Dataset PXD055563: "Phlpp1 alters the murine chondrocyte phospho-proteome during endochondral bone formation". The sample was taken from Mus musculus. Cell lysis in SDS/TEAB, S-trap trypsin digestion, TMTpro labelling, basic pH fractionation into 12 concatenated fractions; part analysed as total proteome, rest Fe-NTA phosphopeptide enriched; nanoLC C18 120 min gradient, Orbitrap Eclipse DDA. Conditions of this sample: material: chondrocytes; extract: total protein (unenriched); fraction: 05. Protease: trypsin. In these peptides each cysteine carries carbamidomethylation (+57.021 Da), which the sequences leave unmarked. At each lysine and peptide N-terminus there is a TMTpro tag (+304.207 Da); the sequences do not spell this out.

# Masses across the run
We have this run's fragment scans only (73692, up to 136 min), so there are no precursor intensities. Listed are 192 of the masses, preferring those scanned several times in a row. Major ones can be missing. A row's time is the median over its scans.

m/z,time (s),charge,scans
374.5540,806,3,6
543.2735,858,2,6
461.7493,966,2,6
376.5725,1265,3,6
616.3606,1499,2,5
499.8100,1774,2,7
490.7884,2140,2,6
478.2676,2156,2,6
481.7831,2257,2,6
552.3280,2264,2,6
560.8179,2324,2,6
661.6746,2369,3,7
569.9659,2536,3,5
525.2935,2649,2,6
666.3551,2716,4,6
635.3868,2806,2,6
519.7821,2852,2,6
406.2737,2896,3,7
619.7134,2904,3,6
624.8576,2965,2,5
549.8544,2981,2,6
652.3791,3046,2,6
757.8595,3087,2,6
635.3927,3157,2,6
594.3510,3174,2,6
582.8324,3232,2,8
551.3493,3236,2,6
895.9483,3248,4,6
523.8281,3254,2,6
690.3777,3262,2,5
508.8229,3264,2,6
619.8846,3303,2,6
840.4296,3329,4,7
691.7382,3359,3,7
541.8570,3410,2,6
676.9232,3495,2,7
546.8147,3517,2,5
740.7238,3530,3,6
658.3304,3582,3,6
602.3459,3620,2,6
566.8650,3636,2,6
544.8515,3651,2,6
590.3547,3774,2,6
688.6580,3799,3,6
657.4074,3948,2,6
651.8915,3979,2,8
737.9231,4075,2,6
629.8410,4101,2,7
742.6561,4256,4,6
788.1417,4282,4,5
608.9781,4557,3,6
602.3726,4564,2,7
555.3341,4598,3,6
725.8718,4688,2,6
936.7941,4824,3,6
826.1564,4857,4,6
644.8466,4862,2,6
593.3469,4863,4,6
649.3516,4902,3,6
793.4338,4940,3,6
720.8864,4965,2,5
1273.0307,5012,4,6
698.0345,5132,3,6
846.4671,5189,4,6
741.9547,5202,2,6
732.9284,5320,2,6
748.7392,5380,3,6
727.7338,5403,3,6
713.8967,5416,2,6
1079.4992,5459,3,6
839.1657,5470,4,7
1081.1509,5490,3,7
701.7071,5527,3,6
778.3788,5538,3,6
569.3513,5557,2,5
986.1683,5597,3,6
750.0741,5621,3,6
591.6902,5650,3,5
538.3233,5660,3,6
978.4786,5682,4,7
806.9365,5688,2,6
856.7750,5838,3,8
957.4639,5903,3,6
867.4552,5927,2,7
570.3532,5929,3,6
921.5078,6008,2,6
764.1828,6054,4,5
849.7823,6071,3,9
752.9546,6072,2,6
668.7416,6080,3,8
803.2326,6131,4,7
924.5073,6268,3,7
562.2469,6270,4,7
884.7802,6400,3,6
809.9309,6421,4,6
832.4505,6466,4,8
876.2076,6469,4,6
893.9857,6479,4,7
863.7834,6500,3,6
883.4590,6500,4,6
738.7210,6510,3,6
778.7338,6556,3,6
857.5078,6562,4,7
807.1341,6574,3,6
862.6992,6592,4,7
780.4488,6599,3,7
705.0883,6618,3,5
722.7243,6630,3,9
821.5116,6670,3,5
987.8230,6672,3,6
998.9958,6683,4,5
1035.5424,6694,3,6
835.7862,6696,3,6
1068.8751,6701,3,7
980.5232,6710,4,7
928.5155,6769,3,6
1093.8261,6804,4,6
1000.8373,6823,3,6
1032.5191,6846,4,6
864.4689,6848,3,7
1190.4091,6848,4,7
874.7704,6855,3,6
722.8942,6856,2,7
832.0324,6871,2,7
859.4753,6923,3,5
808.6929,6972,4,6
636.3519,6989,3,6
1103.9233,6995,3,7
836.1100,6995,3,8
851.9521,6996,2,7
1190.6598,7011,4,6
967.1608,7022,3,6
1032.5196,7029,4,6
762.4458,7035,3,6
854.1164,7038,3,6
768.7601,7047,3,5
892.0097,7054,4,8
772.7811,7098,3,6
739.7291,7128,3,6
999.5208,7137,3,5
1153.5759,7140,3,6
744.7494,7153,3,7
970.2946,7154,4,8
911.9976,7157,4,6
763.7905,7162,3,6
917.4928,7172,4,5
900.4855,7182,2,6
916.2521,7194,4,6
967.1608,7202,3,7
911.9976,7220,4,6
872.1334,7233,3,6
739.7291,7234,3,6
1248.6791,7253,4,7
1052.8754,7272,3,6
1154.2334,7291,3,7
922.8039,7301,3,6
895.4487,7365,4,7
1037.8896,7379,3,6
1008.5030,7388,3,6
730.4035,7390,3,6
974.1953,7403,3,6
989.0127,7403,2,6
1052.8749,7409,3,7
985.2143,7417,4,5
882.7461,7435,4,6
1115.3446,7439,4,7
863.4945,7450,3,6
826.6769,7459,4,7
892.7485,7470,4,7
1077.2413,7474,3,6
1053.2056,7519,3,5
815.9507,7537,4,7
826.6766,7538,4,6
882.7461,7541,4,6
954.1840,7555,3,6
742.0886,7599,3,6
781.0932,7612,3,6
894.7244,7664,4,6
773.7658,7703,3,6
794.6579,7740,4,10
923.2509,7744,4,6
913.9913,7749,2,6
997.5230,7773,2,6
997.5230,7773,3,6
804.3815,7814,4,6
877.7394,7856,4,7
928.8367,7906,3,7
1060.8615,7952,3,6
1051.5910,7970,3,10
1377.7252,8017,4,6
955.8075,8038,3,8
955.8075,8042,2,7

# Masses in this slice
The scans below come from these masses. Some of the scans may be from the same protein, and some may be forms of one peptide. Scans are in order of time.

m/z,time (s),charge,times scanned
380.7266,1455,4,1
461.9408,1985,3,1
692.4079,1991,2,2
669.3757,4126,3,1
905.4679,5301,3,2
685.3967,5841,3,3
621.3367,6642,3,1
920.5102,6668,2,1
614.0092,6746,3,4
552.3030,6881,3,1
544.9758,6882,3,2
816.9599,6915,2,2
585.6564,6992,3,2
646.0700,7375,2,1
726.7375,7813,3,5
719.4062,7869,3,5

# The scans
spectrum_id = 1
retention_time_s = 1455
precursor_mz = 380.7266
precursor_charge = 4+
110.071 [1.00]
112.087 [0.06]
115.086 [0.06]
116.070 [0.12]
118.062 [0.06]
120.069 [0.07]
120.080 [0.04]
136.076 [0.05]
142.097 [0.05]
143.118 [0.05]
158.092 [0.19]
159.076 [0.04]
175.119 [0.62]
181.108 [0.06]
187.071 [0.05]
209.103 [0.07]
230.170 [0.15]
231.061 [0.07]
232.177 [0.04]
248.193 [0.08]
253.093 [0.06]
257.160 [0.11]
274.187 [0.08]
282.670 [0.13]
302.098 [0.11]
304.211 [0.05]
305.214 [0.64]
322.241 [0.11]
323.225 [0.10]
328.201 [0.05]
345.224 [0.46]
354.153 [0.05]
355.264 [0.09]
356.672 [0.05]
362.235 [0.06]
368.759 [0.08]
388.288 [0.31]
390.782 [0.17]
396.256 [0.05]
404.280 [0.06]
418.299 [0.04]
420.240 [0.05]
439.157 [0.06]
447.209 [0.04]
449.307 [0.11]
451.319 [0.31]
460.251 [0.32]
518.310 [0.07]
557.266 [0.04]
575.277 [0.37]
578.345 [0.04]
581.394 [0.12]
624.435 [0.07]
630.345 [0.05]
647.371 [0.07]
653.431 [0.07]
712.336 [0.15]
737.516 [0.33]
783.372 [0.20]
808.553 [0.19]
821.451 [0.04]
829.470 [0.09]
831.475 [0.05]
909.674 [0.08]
Candidates:
1. KAHDDAVR - secure, 99%
Source protein: Pescadillo homolog (Pes1, Q9EQ61)
Peak labels:
175.119 y1
274.187 y2
345.224 y3
460.251 y4
575.277 y5
712.336 y6
356.672 y6(2+)
783.372 y7
737.516 b1
808.553 b2
158.092 y1-17
257.160 y2-17
328.201 y3-17
557.266 y5-18
159.076 internal DA-28
181.108 internal AH-28
187.071 internal DA
209.103 internal AH
231.061 internal DD
253.093 internal HD
302.098 internal DDA
439.157 internal AHDD
110.071 Imm-H
112.087 Imm-R-17
305.214 whole tag

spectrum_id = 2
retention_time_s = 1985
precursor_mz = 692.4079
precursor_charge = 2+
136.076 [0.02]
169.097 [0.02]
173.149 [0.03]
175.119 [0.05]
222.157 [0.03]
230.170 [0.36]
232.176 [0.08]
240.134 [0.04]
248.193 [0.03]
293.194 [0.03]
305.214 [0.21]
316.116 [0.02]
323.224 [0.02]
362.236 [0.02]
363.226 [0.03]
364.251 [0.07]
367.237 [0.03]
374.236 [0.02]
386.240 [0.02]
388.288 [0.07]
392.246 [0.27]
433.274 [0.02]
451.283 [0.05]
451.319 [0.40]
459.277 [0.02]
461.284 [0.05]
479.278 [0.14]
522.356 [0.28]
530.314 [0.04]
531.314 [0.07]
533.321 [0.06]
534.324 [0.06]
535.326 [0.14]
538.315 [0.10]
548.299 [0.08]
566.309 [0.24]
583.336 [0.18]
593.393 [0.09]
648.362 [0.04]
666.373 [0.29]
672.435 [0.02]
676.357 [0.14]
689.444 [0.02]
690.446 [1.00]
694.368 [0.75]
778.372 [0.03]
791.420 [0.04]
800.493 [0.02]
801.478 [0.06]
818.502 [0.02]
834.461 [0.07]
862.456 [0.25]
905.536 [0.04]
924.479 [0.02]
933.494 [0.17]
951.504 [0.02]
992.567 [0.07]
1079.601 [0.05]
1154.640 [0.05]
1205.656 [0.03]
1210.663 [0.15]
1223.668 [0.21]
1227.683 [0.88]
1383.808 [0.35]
Candidates:
1. SSSQPAAK - secure, 99%
Source protein: Metastasis-associated protein MTA2 (Mta2, Q9R190)
Peak labels:
451.319 y1
522.356 y2
593.393 y3
690.446 y4
818.502 y5
905.536 y6
992.567 y7
392.246 b1
479.278 b2
566.309 b3
694.368 b4
791.420 b5
862.456 b6
933.494 b7
672.435 y4-18
801.478 y5-17
548.299 b3-18
676.357 b4-18
364.251 a1
451.283 a2
538.315 a3
666.373 a4
834.461 a6
1383.808 prec
169.097 internal PA
240.134 internal PAA
305.214 whole tag

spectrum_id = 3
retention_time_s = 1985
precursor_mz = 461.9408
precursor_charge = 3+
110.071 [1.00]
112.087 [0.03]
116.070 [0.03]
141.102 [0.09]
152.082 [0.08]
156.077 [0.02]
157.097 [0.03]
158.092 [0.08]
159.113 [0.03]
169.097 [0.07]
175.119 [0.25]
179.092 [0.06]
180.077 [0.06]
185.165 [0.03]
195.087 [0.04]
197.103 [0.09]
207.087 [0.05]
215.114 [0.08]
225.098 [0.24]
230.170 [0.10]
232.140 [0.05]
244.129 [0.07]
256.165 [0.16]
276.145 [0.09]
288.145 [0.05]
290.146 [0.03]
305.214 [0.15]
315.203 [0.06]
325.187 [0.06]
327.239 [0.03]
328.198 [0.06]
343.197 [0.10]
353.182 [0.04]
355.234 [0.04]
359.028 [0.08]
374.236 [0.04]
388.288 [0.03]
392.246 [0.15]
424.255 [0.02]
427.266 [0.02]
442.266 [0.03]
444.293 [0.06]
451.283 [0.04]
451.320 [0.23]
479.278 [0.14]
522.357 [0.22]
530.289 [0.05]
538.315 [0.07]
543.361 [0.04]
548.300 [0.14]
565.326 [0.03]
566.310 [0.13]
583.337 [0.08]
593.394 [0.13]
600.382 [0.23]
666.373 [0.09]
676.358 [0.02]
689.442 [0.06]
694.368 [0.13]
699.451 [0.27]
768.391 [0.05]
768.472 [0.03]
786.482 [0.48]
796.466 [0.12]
Same neutral mass as scan 2, in a different charge state and at about the same time. Shared peaks include scan 2's b1, b2, b3, b4, y1, y2 and y3.
Candidates:
1. SSSQPAAK - secure, 99%
Source protein: Metastasis-associated protein MTA2 (Mta2, Q9R190)
Peak labels:
451.320 y1
522.357 y2
593.394 y3
392.246 b1
479.278 b2
566.310 b3
694.368 b4
548.300 b3-18
676.358 b4-18
451.283 a2
538.315 a3
666.373 a4
305.214 whole tag

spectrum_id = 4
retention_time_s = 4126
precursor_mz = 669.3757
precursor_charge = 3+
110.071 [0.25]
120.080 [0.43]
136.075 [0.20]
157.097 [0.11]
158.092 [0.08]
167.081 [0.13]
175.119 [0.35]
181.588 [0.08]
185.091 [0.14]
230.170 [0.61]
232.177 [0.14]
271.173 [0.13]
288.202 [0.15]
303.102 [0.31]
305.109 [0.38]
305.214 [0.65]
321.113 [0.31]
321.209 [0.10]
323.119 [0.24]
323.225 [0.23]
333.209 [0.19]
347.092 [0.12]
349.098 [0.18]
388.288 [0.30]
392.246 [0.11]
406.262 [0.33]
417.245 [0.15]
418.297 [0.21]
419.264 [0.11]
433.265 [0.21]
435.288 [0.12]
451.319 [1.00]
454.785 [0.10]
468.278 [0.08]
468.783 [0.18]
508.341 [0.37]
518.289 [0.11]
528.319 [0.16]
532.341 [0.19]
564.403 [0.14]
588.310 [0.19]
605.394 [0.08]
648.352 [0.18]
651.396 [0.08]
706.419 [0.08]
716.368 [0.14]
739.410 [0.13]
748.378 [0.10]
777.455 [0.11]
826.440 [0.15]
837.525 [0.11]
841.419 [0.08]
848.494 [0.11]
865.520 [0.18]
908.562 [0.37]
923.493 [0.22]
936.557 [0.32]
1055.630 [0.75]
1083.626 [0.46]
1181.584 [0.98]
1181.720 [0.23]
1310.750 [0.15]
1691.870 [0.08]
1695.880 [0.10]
Candidates:
1. RYVAAAFPSACGK - secure, 99%
Source protein: Phosphoenolpyruvate carboxykinase [GTP], mitochondrial (Pck2, Q8BH04)
Peak labels:
451.319 y1
508.341 y2
739.410 y4
826.440 y5
923.493 y6
865.520 b5
433.265 b5(2+)
936.557 b6
468.783 b6(2+)
1083.626 b7
706.419 b3-17
777.455 b4-17
848.494 b5-17
837.525 a5
908.562 a6
1055.630 a7
120.080 Imm-F
136.075 Imm-Y
305.214 whole tag

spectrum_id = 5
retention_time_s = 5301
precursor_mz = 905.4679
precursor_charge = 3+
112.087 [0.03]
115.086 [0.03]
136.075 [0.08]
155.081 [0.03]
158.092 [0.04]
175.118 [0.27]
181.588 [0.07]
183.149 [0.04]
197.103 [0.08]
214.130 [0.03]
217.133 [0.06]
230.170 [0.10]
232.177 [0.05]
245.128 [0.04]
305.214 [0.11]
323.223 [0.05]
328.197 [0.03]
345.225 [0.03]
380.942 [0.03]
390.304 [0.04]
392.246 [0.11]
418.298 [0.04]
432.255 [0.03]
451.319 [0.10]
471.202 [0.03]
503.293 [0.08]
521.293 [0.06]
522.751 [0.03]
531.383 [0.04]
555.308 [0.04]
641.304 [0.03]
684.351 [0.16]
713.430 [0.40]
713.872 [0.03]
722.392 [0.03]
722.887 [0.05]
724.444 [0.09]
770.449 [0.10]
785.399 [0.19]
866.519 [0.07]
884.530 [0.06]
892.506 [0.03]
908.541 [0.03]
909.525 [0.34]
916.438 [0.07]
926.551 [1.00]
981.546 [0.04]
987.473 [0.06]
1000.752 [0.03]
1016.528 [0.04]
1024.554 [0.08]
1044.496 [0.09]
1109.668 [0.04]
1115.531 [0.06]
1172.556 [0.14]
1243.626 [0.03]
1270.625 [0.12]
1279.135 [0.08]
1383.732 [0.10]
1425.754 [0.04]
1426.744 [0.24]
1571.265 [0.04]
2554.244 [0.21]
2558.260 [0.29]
Candidates:
1. SYETMAGAGVPFSAN(+0.98)GRPLASGIR - secure, 99%
Source protein: Metastasis-associated protein MTA2 (Mta2, Q9R190)
Peak labels:
175.118 y1
345.225 y3
432.255 y4
503.293 y5
713.430 y7
926.551 y9
521.293 y10(2+)
722.392 y14(2+)
392.246 b1
555.308 b2
684.351 b3
785.399 b4
916.438 b5
987.473 b6
1044.496 b7
1115.531 b8
1172.556 b9
158.092 y1-17
328.197 y3-17
908.541 y9-18
909.525 y9-17
1024.554 y10-17
1425.754 y14-18
1426.744 y14-17
713.872 y14-17(2+)
214.130 internal GR
217.133 internal PF-28
245.128 internal PF
112.087 Imm-R-17
136.075 Imm-Y
305.214 whole tag
722.887 y14(2+)+i

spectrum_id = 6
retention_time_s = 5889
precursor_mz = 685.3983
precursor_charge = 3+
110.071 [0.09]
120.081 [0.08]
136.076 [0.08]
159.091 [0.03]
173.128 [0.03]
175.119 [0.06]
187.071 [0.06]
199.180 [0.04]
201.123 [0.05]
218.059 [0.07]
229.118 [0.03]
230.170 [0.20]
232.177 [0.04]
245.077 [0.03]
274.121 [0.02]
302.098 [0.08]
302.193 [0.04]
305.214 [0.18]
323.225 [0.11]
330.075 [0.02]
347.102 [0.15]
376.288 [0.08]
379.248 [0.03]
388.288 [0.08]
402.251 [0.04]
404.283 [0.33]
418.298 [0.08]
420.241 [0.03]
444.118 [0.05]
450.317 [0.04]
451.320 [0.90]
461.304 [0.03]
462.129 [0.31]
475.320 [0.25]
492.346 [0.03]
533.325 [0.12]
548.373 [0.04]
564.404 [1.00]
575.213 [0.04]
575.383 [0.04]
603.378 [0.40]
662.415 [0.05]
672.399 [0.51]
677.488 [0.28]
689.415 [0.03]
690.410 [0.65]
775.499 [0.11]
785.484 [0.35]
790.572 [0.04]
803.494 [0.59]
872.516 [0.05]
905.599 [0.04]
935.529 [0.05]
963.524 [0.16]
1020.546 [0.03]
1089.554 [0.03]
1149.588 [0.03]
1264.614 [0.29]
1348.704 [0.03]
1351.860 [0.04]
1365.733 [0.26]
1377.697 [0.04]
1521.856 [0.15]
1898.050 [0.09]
Candidates:
1. VAQSLCGEDLIIK - secure, 99%
Source protein: TAR DNA-binding protein 43 (Tardbp, Q921F2)
Peak labels:
451.320 y1
564.404 y2
677.488 y3
790.572 y4
905.599 y5
404.283 b1
475.320 b2
603.378 b3
690.410 b4
803.494 b5
963.524 b6
1020.546 b7
1149.588 b8
1264.614 b9
1377.697 b10
672.399 b4-18
785.484 b5-18
376.288 a1
575.383 a3
662.415 a4
775.499 a5
935.529 a6
173.128 internal SL-28
187.071 internal GE
201.123 internal SL
218.059 internal CG
229.118 internal DL
245.077 internal ED
274.121 internal LC
302.098 internal GED
347.102 internal CGE
462.129 internal CGED
305.214 whole tag

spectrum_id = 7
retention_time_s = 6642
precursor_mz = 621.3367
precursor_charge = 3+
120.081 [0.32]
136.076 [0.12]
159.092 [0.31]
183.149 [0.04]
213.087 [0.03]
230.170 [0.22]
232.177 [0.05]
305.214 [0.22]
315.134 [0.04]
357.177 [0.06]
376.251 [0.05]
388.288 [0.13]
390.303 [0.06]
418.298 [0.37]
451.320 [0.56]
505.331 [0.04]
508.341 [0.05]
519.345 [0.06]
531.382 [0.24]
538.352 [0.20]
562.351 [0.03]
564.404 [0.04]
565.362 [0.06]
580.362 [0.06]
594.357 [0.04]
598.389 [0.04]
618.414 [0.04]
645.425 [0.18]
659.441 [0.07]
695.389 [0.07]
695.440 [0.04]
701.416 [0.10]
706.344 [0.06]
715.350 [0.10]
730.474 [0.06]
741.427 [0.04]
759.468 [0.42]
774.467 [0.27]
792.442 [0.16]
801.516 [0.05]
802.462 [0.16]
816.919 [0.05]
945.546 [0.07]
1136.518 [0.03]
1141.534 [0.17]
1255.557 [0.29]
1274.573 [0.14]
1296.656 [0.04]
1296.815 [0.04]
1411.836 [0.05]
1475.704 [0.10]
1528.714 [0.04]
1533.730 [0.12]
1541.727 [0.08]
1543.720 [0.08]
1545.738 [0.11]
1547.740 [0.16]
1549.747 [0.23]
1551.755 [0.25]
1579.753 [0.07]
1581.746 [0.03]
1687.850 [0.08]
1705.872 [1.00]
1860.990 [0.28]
Candidates:
1. ILAGDSSSMDEK via the M+1 peak - probable, 90%
Peak labels:
451.320 y1
580.362 y2
695.389 y3
418.298 b1
531.382 b2
659.441 b4
774.467 b5
562.351 y2-18
390.303 a1
1860.990 prec
305.214 whole tag

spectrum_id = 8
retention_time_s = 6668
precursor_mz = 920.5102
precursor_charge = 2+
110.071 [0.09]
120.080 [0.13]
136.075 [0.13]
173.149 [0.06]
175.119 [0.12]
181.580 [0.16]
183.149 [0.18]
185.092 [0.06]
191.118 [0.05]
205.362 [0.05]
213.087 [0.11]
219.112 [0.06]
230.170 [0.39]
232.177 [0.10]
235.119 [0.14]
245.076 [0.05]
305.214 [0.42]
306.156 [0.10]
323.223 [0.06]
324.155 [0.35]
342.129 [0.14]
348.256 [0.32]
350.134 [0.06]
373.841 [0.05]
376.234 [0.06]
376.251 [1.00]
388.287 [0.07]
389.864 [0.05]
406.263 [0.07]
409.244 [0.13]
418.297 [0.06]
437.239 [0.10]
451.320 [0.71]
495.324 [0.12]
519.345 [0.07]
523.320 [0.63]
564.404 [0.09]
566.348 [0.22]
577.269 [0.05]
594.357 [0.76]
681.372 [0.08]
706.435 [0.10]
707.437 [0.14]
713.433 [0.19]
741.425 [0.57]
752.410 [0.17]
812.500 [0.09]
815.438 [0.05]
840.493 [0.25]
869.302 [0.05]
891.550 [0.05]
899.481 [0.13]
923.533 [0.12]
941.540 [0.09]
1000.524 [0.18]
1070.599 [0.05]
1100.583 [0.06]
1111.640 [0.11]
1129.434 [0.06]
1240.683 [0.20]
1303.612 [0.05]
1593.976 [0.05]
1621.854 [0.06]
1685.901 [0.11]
Candidates:
1. AFAFVTFADDK - secure, 99%
Source protein: TAR DNA-binding protein 43 (Tardbp, Q921F2)
Peak labels:
451.320 y1
566.348 y2
681.372 y3
752.410 y4
899.481 y5
1000.524 y6
376.251 b1
523.320 b2
594.357 b3
741.425 b4
840.493 b5
941.540 b6
923.533 b6-18
1070.599 b7-18
348.256 a1
495.324 a2
713.433 a4
812.500 a5
191.118 internal FA-28
219.112 internal FA
120.080 Imm-F
305.214 whole tag

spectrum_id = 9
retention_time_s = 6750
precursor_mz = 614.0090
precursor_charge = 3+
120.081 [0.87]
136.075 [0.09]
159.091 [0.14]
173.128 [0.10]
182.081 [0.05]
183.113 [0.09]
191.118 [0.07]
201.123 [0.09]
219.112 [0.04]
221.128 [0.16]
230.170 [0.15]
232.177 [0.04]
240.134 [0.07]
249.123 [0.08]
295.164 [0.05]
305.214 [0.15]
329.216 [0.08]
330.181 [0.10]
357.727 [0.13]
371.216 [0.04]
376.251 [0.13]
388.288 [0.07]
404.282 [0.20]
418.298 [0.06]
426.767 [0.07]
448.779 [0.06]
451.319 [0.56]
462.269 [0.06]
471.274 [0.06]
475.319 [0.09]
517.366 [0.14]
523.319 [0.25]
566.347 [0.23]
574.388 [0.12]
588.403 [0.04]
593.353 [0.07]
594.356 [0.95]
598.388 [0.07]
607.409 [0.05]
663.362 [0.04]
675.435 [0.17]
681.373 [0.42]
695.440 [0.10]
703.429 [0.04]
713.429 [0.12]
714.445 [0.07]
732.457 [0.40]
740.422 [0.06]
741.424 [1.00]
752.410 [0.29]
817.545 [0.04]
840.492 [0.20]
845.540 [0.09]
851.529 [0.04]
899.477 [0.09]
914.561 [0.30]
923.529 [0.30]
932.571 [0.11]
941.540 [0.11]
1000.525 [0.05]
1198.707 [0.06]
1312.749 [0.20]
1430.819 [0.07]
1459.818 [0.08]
The same neutral mass as scan 8, in a different charge state. The peaks in common include that scan's b5, b6, y1, y2, y3, y4, y5 and y6.
Candidates:
1. AFAFVTFADDK - secure, 99%
Source protein: TAR DNA-binding protein 43 (Tardbp, Q921F2)
Peak labels:
451.319 y1
566.347 y2
681.373 y3
752.410 y4
899.477 y5
1000.525 y6
376.251 b1
523.319 b2
594.356 b3
741.424 b4
840.492 b5
941.540 b6
663.362 y3-18
923.529 b6-18
713.429 a4
173.128 internal VT-28
183.113 internal VT-18
191.118 internal FA-28
201.123 internal VT
219.112 internal FA
221.128 internal TF-28
249.123 internal TF
120.081 Imm-F
305.214 whole tag

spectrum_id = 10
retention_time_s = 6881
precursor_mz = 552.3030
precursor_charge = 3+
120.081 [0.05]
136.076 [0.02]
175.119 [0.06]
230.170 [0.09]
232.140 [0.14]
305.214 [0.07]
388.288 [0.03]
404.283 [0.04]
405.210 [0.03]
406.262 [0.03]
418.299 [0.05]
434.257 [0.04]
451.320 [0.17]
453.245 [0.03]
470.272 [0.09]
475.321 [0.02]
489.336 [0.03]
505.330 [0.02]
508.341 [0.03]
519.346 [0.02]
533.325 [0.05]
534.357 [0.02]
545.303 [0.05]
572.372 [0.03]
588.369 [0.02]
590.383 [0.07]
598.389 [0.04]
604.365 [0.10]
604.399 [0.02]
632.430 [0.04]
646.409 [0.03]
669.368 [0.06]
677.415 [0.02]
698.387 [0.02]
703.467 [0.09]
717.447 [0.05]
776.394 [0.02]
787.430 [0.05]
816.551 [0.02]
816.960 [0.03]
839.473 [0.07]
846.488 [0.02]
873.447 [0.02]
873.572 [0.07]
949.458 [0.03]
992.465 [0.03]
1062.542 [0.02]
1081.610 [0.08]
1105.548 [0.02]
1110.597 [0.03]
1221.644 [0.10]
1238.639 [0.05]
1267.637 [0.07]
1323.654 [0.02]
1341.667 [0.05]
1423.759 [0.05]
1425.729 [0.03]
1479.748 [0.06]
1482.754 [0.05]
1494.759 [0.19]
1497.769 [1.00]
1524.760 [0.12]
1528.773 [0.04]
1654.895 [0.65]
Candidates:
1. EVLAELEALEGR, carrying a sodium ion in place of a proton (+21.982 Da) at an undetermined site - probable, 90%
Source protein: Phosphoenolpyruvate carboxykinase [GTP], mitochondrial (Pck2, Q8BH04)
Peak labels:
175.119 y1
232.140 y2
545.303 y5
787.430 y7
1221.644 y11
434.257 b1
533.325 b2
646.409 b3
717.447 b4
1110.597 b7
1423.759 b10
992.465 y9-17
1105.548 y10-17
406.262 a1
505.330 a2
1654.895 prec
305.214 whole tag

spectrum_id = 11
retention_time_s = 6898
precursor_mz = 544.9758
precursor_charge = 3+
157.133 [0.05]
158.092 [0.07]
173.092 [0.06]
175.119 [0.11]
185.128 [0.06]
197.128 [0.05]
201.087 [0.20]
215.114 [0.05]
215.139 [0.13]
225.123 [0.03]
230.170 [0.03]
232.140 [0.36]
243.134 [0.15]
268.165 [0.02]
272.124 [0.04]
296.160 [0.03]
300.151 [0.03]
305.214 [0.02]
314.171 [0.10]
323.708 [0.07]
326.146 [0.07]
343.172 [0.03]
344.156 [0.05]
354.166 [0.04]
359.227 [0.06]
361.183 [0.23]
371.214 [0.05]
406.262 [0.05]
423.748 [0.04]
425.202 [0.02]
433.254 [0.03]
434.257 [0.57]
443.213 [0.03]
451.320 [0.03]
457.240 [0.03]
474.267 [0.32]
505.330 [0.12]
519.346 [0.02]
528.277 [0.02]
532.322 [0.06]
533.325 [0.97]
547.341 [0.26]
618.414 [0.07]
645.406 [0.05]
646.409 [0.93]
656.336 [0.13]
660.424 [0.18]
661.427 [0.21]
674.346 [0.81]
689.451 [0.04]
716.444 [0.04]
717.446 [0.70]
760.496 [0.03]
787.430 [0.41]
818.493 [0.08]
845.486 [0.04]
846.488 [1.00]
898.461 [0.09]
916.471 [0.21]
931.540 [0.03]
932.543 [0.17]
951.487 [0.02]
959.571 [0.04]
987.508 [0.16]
Compared with scan 10, this peptide measures about 21.98 Da lighter. Shared peaks include that scan's b1, b2, b3, b4, y1, y2 and y7.
Candidates:
1. EVLAELEALEGR - secure, 99%
Source protein: Phosphoenolpyruvate carboxykinase [GTP], mitochondrial (Pck2, Q8BH04)
Peak labels:
175.119 y1
232.140 y2
361.183 y3
474.267 y4
674.346 y6
787.430 y7
916.471 y8
987.508 y9
434.257 b1
533.325 b2
646.409 b3
717.446 b4
846.488 b5
959.571 b6
158.092 y1-17
215.114 y2-17
343.172 y3-18
344.156 y3-17
457.240 y4-17
528.277 y5-17
656.336 y6-18
898.461 y8-18
406.262 a1
505.330 a2
618.414 a3
689.451 a4
818.493 a5
157.133 internal LA-28
173.092 internal AE-28
185.128 internal LA
201.087 internal AE
215.139 internal EL-28
225.123 internal EL-18
243.134 internal EL
296.160 internal LAE-18
314.171 internal LAE
443.213 internal AELE
305.214 whole tag

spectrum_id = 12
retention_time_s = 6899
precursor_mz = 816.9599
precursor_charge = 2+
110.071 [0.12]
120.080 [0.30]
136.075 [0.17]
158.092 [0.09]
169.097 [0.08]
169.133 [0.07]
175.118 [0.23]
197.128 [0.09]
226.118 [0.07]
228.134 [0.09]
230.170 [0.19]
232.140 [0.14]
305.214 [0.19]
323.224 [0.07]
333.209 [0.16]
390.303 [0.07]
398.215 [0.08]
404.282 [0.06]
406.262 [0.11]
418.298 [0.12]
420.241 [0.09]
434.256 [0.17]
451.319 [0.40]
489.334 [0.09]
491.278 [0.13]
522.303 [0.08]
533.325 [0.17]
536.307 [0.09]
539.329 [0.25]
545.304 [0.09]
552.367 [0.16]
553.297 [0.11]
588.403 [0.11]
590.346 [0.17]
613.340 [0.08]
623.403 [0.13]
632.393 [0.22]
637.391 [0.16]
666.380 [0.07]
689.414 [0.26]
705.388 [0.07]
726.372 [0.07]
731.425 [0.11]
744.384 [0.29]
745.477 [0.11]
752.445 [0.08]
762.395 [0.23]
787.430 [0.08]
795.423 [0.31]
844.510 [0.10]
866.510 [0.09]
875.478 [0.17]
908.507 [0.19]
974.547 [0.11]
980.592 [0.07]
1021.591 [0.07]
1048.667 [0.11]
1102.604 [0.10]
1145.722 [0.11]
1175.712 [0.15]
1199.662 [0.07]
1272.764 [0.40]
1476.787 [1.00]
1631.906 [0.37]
The same neutral mass as scan 11, at another charge and at about the same time. Recurring here: that scan's b1, b2, y1, y2 and y7.
Candidates:
1. EVLAELEALEGR - probable, 90%
Source protein: Phosphoenolpyruvate carboxykinase [GTP], mitochondrial (Pck2, Q8BH04)
Peak labels:
175.118 y1
232.140 y2
545.304 y5
787.430 y7
1199.662 y11
434.256 b1
533.325 b2
158.092 y1-17
406.262 a1
305.214 whole tag
Likely also present: TM(+15.99)LELLNQLDGFEATK (3+, m/z 816.45): y1 451.319, y2 552.367, b2 553.297, y3 623.403, b3 666.380, y4 752.445, b4 795.423, b5 908.507, b6 1021.591

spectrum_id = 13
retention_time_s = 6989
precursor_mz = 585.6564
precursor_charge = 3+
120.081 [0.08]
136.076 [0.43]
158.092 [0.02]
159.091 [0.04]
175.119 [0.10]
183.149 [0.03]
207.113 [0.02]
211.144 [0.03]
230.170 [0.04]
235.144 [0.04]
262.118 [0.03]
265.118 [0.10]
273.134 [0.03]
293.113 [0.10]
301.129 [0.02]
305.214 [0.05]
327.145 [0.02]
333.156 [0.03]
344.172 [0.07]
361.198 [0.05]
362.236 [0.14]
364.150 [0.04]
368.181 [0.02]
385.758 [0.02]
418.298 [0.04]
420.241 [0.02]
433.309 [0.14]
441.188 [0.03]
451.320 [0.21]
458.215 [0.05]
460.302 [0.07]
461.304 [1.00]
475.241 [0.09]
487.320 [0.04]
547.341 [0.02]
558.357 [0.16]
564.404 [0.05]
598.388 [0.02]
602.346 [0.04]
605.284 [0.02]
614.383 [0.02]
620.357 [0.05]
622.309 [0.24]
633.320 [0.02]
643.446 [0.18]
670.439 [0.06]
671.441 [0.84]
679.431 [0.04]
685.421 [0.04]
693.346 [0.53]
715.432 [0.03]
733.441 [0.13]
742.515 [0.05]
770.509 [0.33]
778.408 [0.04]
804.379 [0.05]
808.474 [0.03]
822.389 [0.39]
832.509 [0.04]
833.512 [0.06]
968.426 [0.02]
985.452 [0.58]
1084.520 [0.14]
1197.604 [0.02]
Candidates:
1. GVPLVYEAFNWR - secure, 99%
Source protein: Phosphoenolpyruvate carboxykinase [GTP], mitochondrial (Pck2, Q8BH04)
Peak labels:
175.119 y1
361.198 y2
475.241 y3
622.309 y4
693.346 y5
822.389 y6
985.452 y7
1084.520 y8
1197.604 y9
362.236 b1
461.304 b2
558.357 b3
671.441 b4
770.509 b5
158.092 y1-17
344.172 y2-17
458.215 y3-17
605.284 y4-17
804.379 y6-18
968.426 y7-17
433.309 a2
643.446 a4
742.515 a5
183.149 internal PL-28
211.144 internal PL
262.118 internal FN
265.118 internal YE-28
273.134 internal NW-28
293.113 internal YE
301.129 internal NW
333.156 internal AFN
364.150 internal YEA
120.081 Imm-F
136.076 Imm-Y
159.091 Imm-W
305.214 whole tag
Likely also present: DISLVIEDLK (3+, m/z 585.02): y1 451.320, y2 564.404, b3 620.357, y3 679.431, b4 733.441, y4 808.474, b5 832.509

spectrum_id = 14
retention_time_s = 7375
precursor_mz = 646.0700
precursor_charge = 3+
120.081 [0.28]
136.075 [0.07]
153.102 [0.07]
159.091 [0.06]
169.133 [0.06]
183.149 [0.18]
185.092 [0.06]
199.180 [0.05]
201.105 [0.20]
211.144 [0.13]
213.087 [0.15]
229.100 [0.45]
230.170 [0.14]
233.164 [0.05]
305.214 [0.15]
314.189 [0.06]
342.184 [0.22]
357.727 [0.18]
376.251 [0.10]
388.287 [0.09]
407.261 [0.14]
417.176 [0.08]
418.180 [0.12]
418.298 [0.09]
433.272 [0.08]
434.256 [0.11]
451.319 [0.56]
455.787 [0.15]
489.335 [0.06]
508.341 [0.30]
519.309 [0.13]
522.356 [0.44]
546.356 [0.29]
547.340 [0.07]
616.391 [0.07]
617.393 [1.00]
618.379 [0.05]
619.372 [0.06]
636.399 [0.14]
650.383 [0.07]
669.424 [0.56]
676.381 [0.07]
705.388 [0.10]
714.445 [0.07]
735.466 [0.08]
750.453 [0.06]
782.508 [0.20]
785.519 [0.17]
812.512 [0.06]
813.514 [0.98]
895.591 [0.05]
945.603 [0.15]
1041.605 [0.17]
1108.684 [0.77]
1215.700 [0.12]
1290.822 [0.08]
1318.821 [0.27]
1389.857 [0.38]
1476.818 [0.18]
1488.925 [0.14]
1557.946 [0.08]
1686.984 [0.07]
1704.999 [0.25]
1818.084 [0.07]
Candidates:
1. AGLAPVPMIIFAK - secure, 99%
Source protein: Uroporphyrinogen decarboxylase (Urod, P70697)
Peak labels:
451.319 y1
522.356 y2
669.424 y3
782.508 y4
895.591 y5
376.251 b1
433.272 b2
546.356 b3
617.393 b4
714.445 b5
813.514 b6
1041.605 b8
785.519 a6
201.105 internal PM-28
229.100 internal PM
342.184 internal PMI
120.081 Imm-F
305.214 whole tag

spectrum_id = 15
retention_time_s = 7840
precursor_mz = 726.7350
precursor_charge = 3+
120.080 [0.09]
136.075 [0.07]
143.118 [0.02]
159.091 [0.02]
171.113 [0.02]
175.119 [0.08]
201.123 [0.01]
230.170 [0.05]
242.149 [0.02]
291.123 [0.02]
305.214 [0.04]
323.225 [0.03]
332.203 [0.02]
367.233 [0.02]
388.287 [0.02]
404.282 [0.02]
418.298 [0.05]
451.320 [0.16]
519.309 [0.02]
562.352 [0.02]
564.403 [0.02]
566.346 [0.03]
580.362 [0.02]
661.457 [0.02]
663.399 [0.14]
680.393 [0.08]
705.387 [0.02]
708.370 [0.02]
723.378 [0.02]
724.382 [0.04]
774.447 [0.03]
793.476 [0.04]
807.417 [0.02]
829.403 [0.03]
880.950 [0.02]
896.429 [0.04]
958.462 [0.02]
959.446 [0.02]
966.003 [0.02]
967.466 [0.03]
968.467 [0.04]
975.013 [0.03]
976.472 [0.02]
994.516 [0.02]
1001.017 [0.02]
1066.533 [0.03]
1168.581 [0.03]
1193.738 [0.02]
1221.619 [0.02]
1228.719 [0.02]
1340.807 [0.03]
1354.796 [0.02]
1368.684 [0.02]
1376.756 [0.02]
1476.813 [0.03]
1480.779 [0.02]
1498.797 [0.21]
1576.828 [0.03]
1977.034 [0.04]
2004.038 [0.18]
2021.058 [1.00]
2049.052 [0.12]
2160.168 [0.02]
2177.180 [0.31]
Candidates: no confident match

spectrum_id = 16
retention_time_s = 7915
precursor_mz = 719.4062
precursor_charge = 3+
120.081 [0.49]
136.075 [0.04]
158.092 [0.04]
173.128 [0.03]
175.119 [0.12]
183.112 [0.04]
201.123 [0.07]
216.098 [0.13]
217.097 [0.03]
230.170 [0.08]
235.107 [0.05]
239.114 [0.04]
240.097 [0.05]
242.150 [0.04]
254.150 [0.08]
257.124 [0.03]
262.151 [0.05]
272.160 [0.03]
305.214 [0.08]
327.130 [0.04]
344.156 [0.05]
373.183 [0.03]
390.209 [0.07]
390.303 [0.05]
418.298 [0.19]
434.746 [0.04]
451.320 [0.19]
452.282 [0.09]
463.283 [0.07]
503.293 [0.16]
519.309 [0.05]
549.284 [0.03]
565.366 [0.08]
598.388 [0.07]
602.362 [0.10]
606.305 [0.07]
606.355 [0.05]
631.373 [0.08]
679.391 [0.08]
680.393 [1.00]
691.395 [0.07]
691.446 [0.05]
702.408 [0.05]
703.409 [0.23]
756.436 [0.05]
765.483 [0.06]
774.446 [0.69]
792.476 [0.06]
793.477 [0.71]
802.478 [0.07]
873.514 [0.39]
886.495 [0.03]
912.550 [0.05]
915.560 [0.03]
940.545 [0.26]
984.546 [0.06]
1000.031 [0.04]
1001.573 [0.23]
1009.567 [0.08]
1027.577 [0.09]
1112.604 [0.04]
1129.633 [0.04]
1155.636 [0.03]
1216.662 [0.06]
Candidates:
1. LFDIFSQQVATVIQSR - secure, 99%
Source protein: Vacuolar protein sorting-associated protein 35 (Vps35, Q9EQH3)
Peak labels:
175.119 y1
262.151 y2
390.209 y3
503.293 y4
602.362 y5
703.409 y6
774.446 y7
873.514 y8
1001.573 y9
1129.633 y10
1216.662 y11
418.298 b1
565.366 b2
680.393 b3
793.477 b4
940.545 b5
1027.577 b6
1155.636 b7
158.092 y1-17
373.183 y3-17
756.436 y7-18
984.546 y9-17
1112.604 y10-17
1009.567 b6-18
390.303 a1
765.483 a4
912.550 a5
173.128 internal TV-28
183.112 internal TV-18
201.123 internal TV
216.098 internal SQ
217.097 internal FS-18
235.107 internal FS
242.150 internal IQ
254.150 internal VAT-18
257.124 internal QQ
272.160 internal VAT
344.156 internal SQQ
120.081 Imm-F
305.214 whole tag

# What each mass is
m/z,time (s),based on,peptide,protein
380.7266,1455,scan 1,KAHDDAVR,Pes1
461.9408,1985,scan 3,SSSQPAAK,Mta2
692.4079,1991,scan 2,SSSQPAAK,Mta2
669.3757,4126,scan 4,RYVAAAFPSACGK,Pck2
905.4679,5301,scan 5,SYETMAGAGVPFSAN(+0.98)GRPLASGIR,Mta2
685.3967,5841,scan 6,VAQSLCGEDLIIK,Tardbp
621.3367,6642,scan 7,ILAGDSSSMDEK via the M+1 peak,-
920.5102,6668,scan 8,AFAFVTFADDK,Tardbp
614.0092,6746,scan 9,AFAFVTFADDK,Tardbp
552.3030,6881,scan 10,"EVLAELEALEGR and a sodium ion in place of a proton (+21.982 Da), position not fixed by the fragments",Pck2
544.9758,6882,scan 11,EVLAELEALEGR,Pck2
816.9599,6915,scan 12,EVLAELEALEGR,Pck2
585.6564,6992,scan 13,GVPLVYEAFNWR,Pck2
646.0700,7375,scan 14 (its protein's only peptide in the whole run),AGLAPVPMIIFAK,Urod (rests on one peptide)
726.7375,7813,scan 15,no label,-
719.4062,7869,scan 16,LFDIFSQQVATVIQSR,Vps35

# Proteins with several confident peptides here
- Scans 2, 3 and 5: 2 peptides of Metastasis-associated protein MTA2 (Mta2, Q9R190). These scans cover residues 561-592 of its 668 residues.
- Scans 4, 10, 11, 12 and 13: 3 peptides of Phosphoenolpyruvate carboxykinase [GTP], mitochondrial (Pck2, Q8BH04). These scans cover residues 296-308, 458-469 and 625-636 of its 640 residues.
- Scans 6, 8 and 9: 2 peptides of TAR DNA-binding protein 43 (Tardbp, Q921F2). These scans cover residues 228-251 of its 414 residues.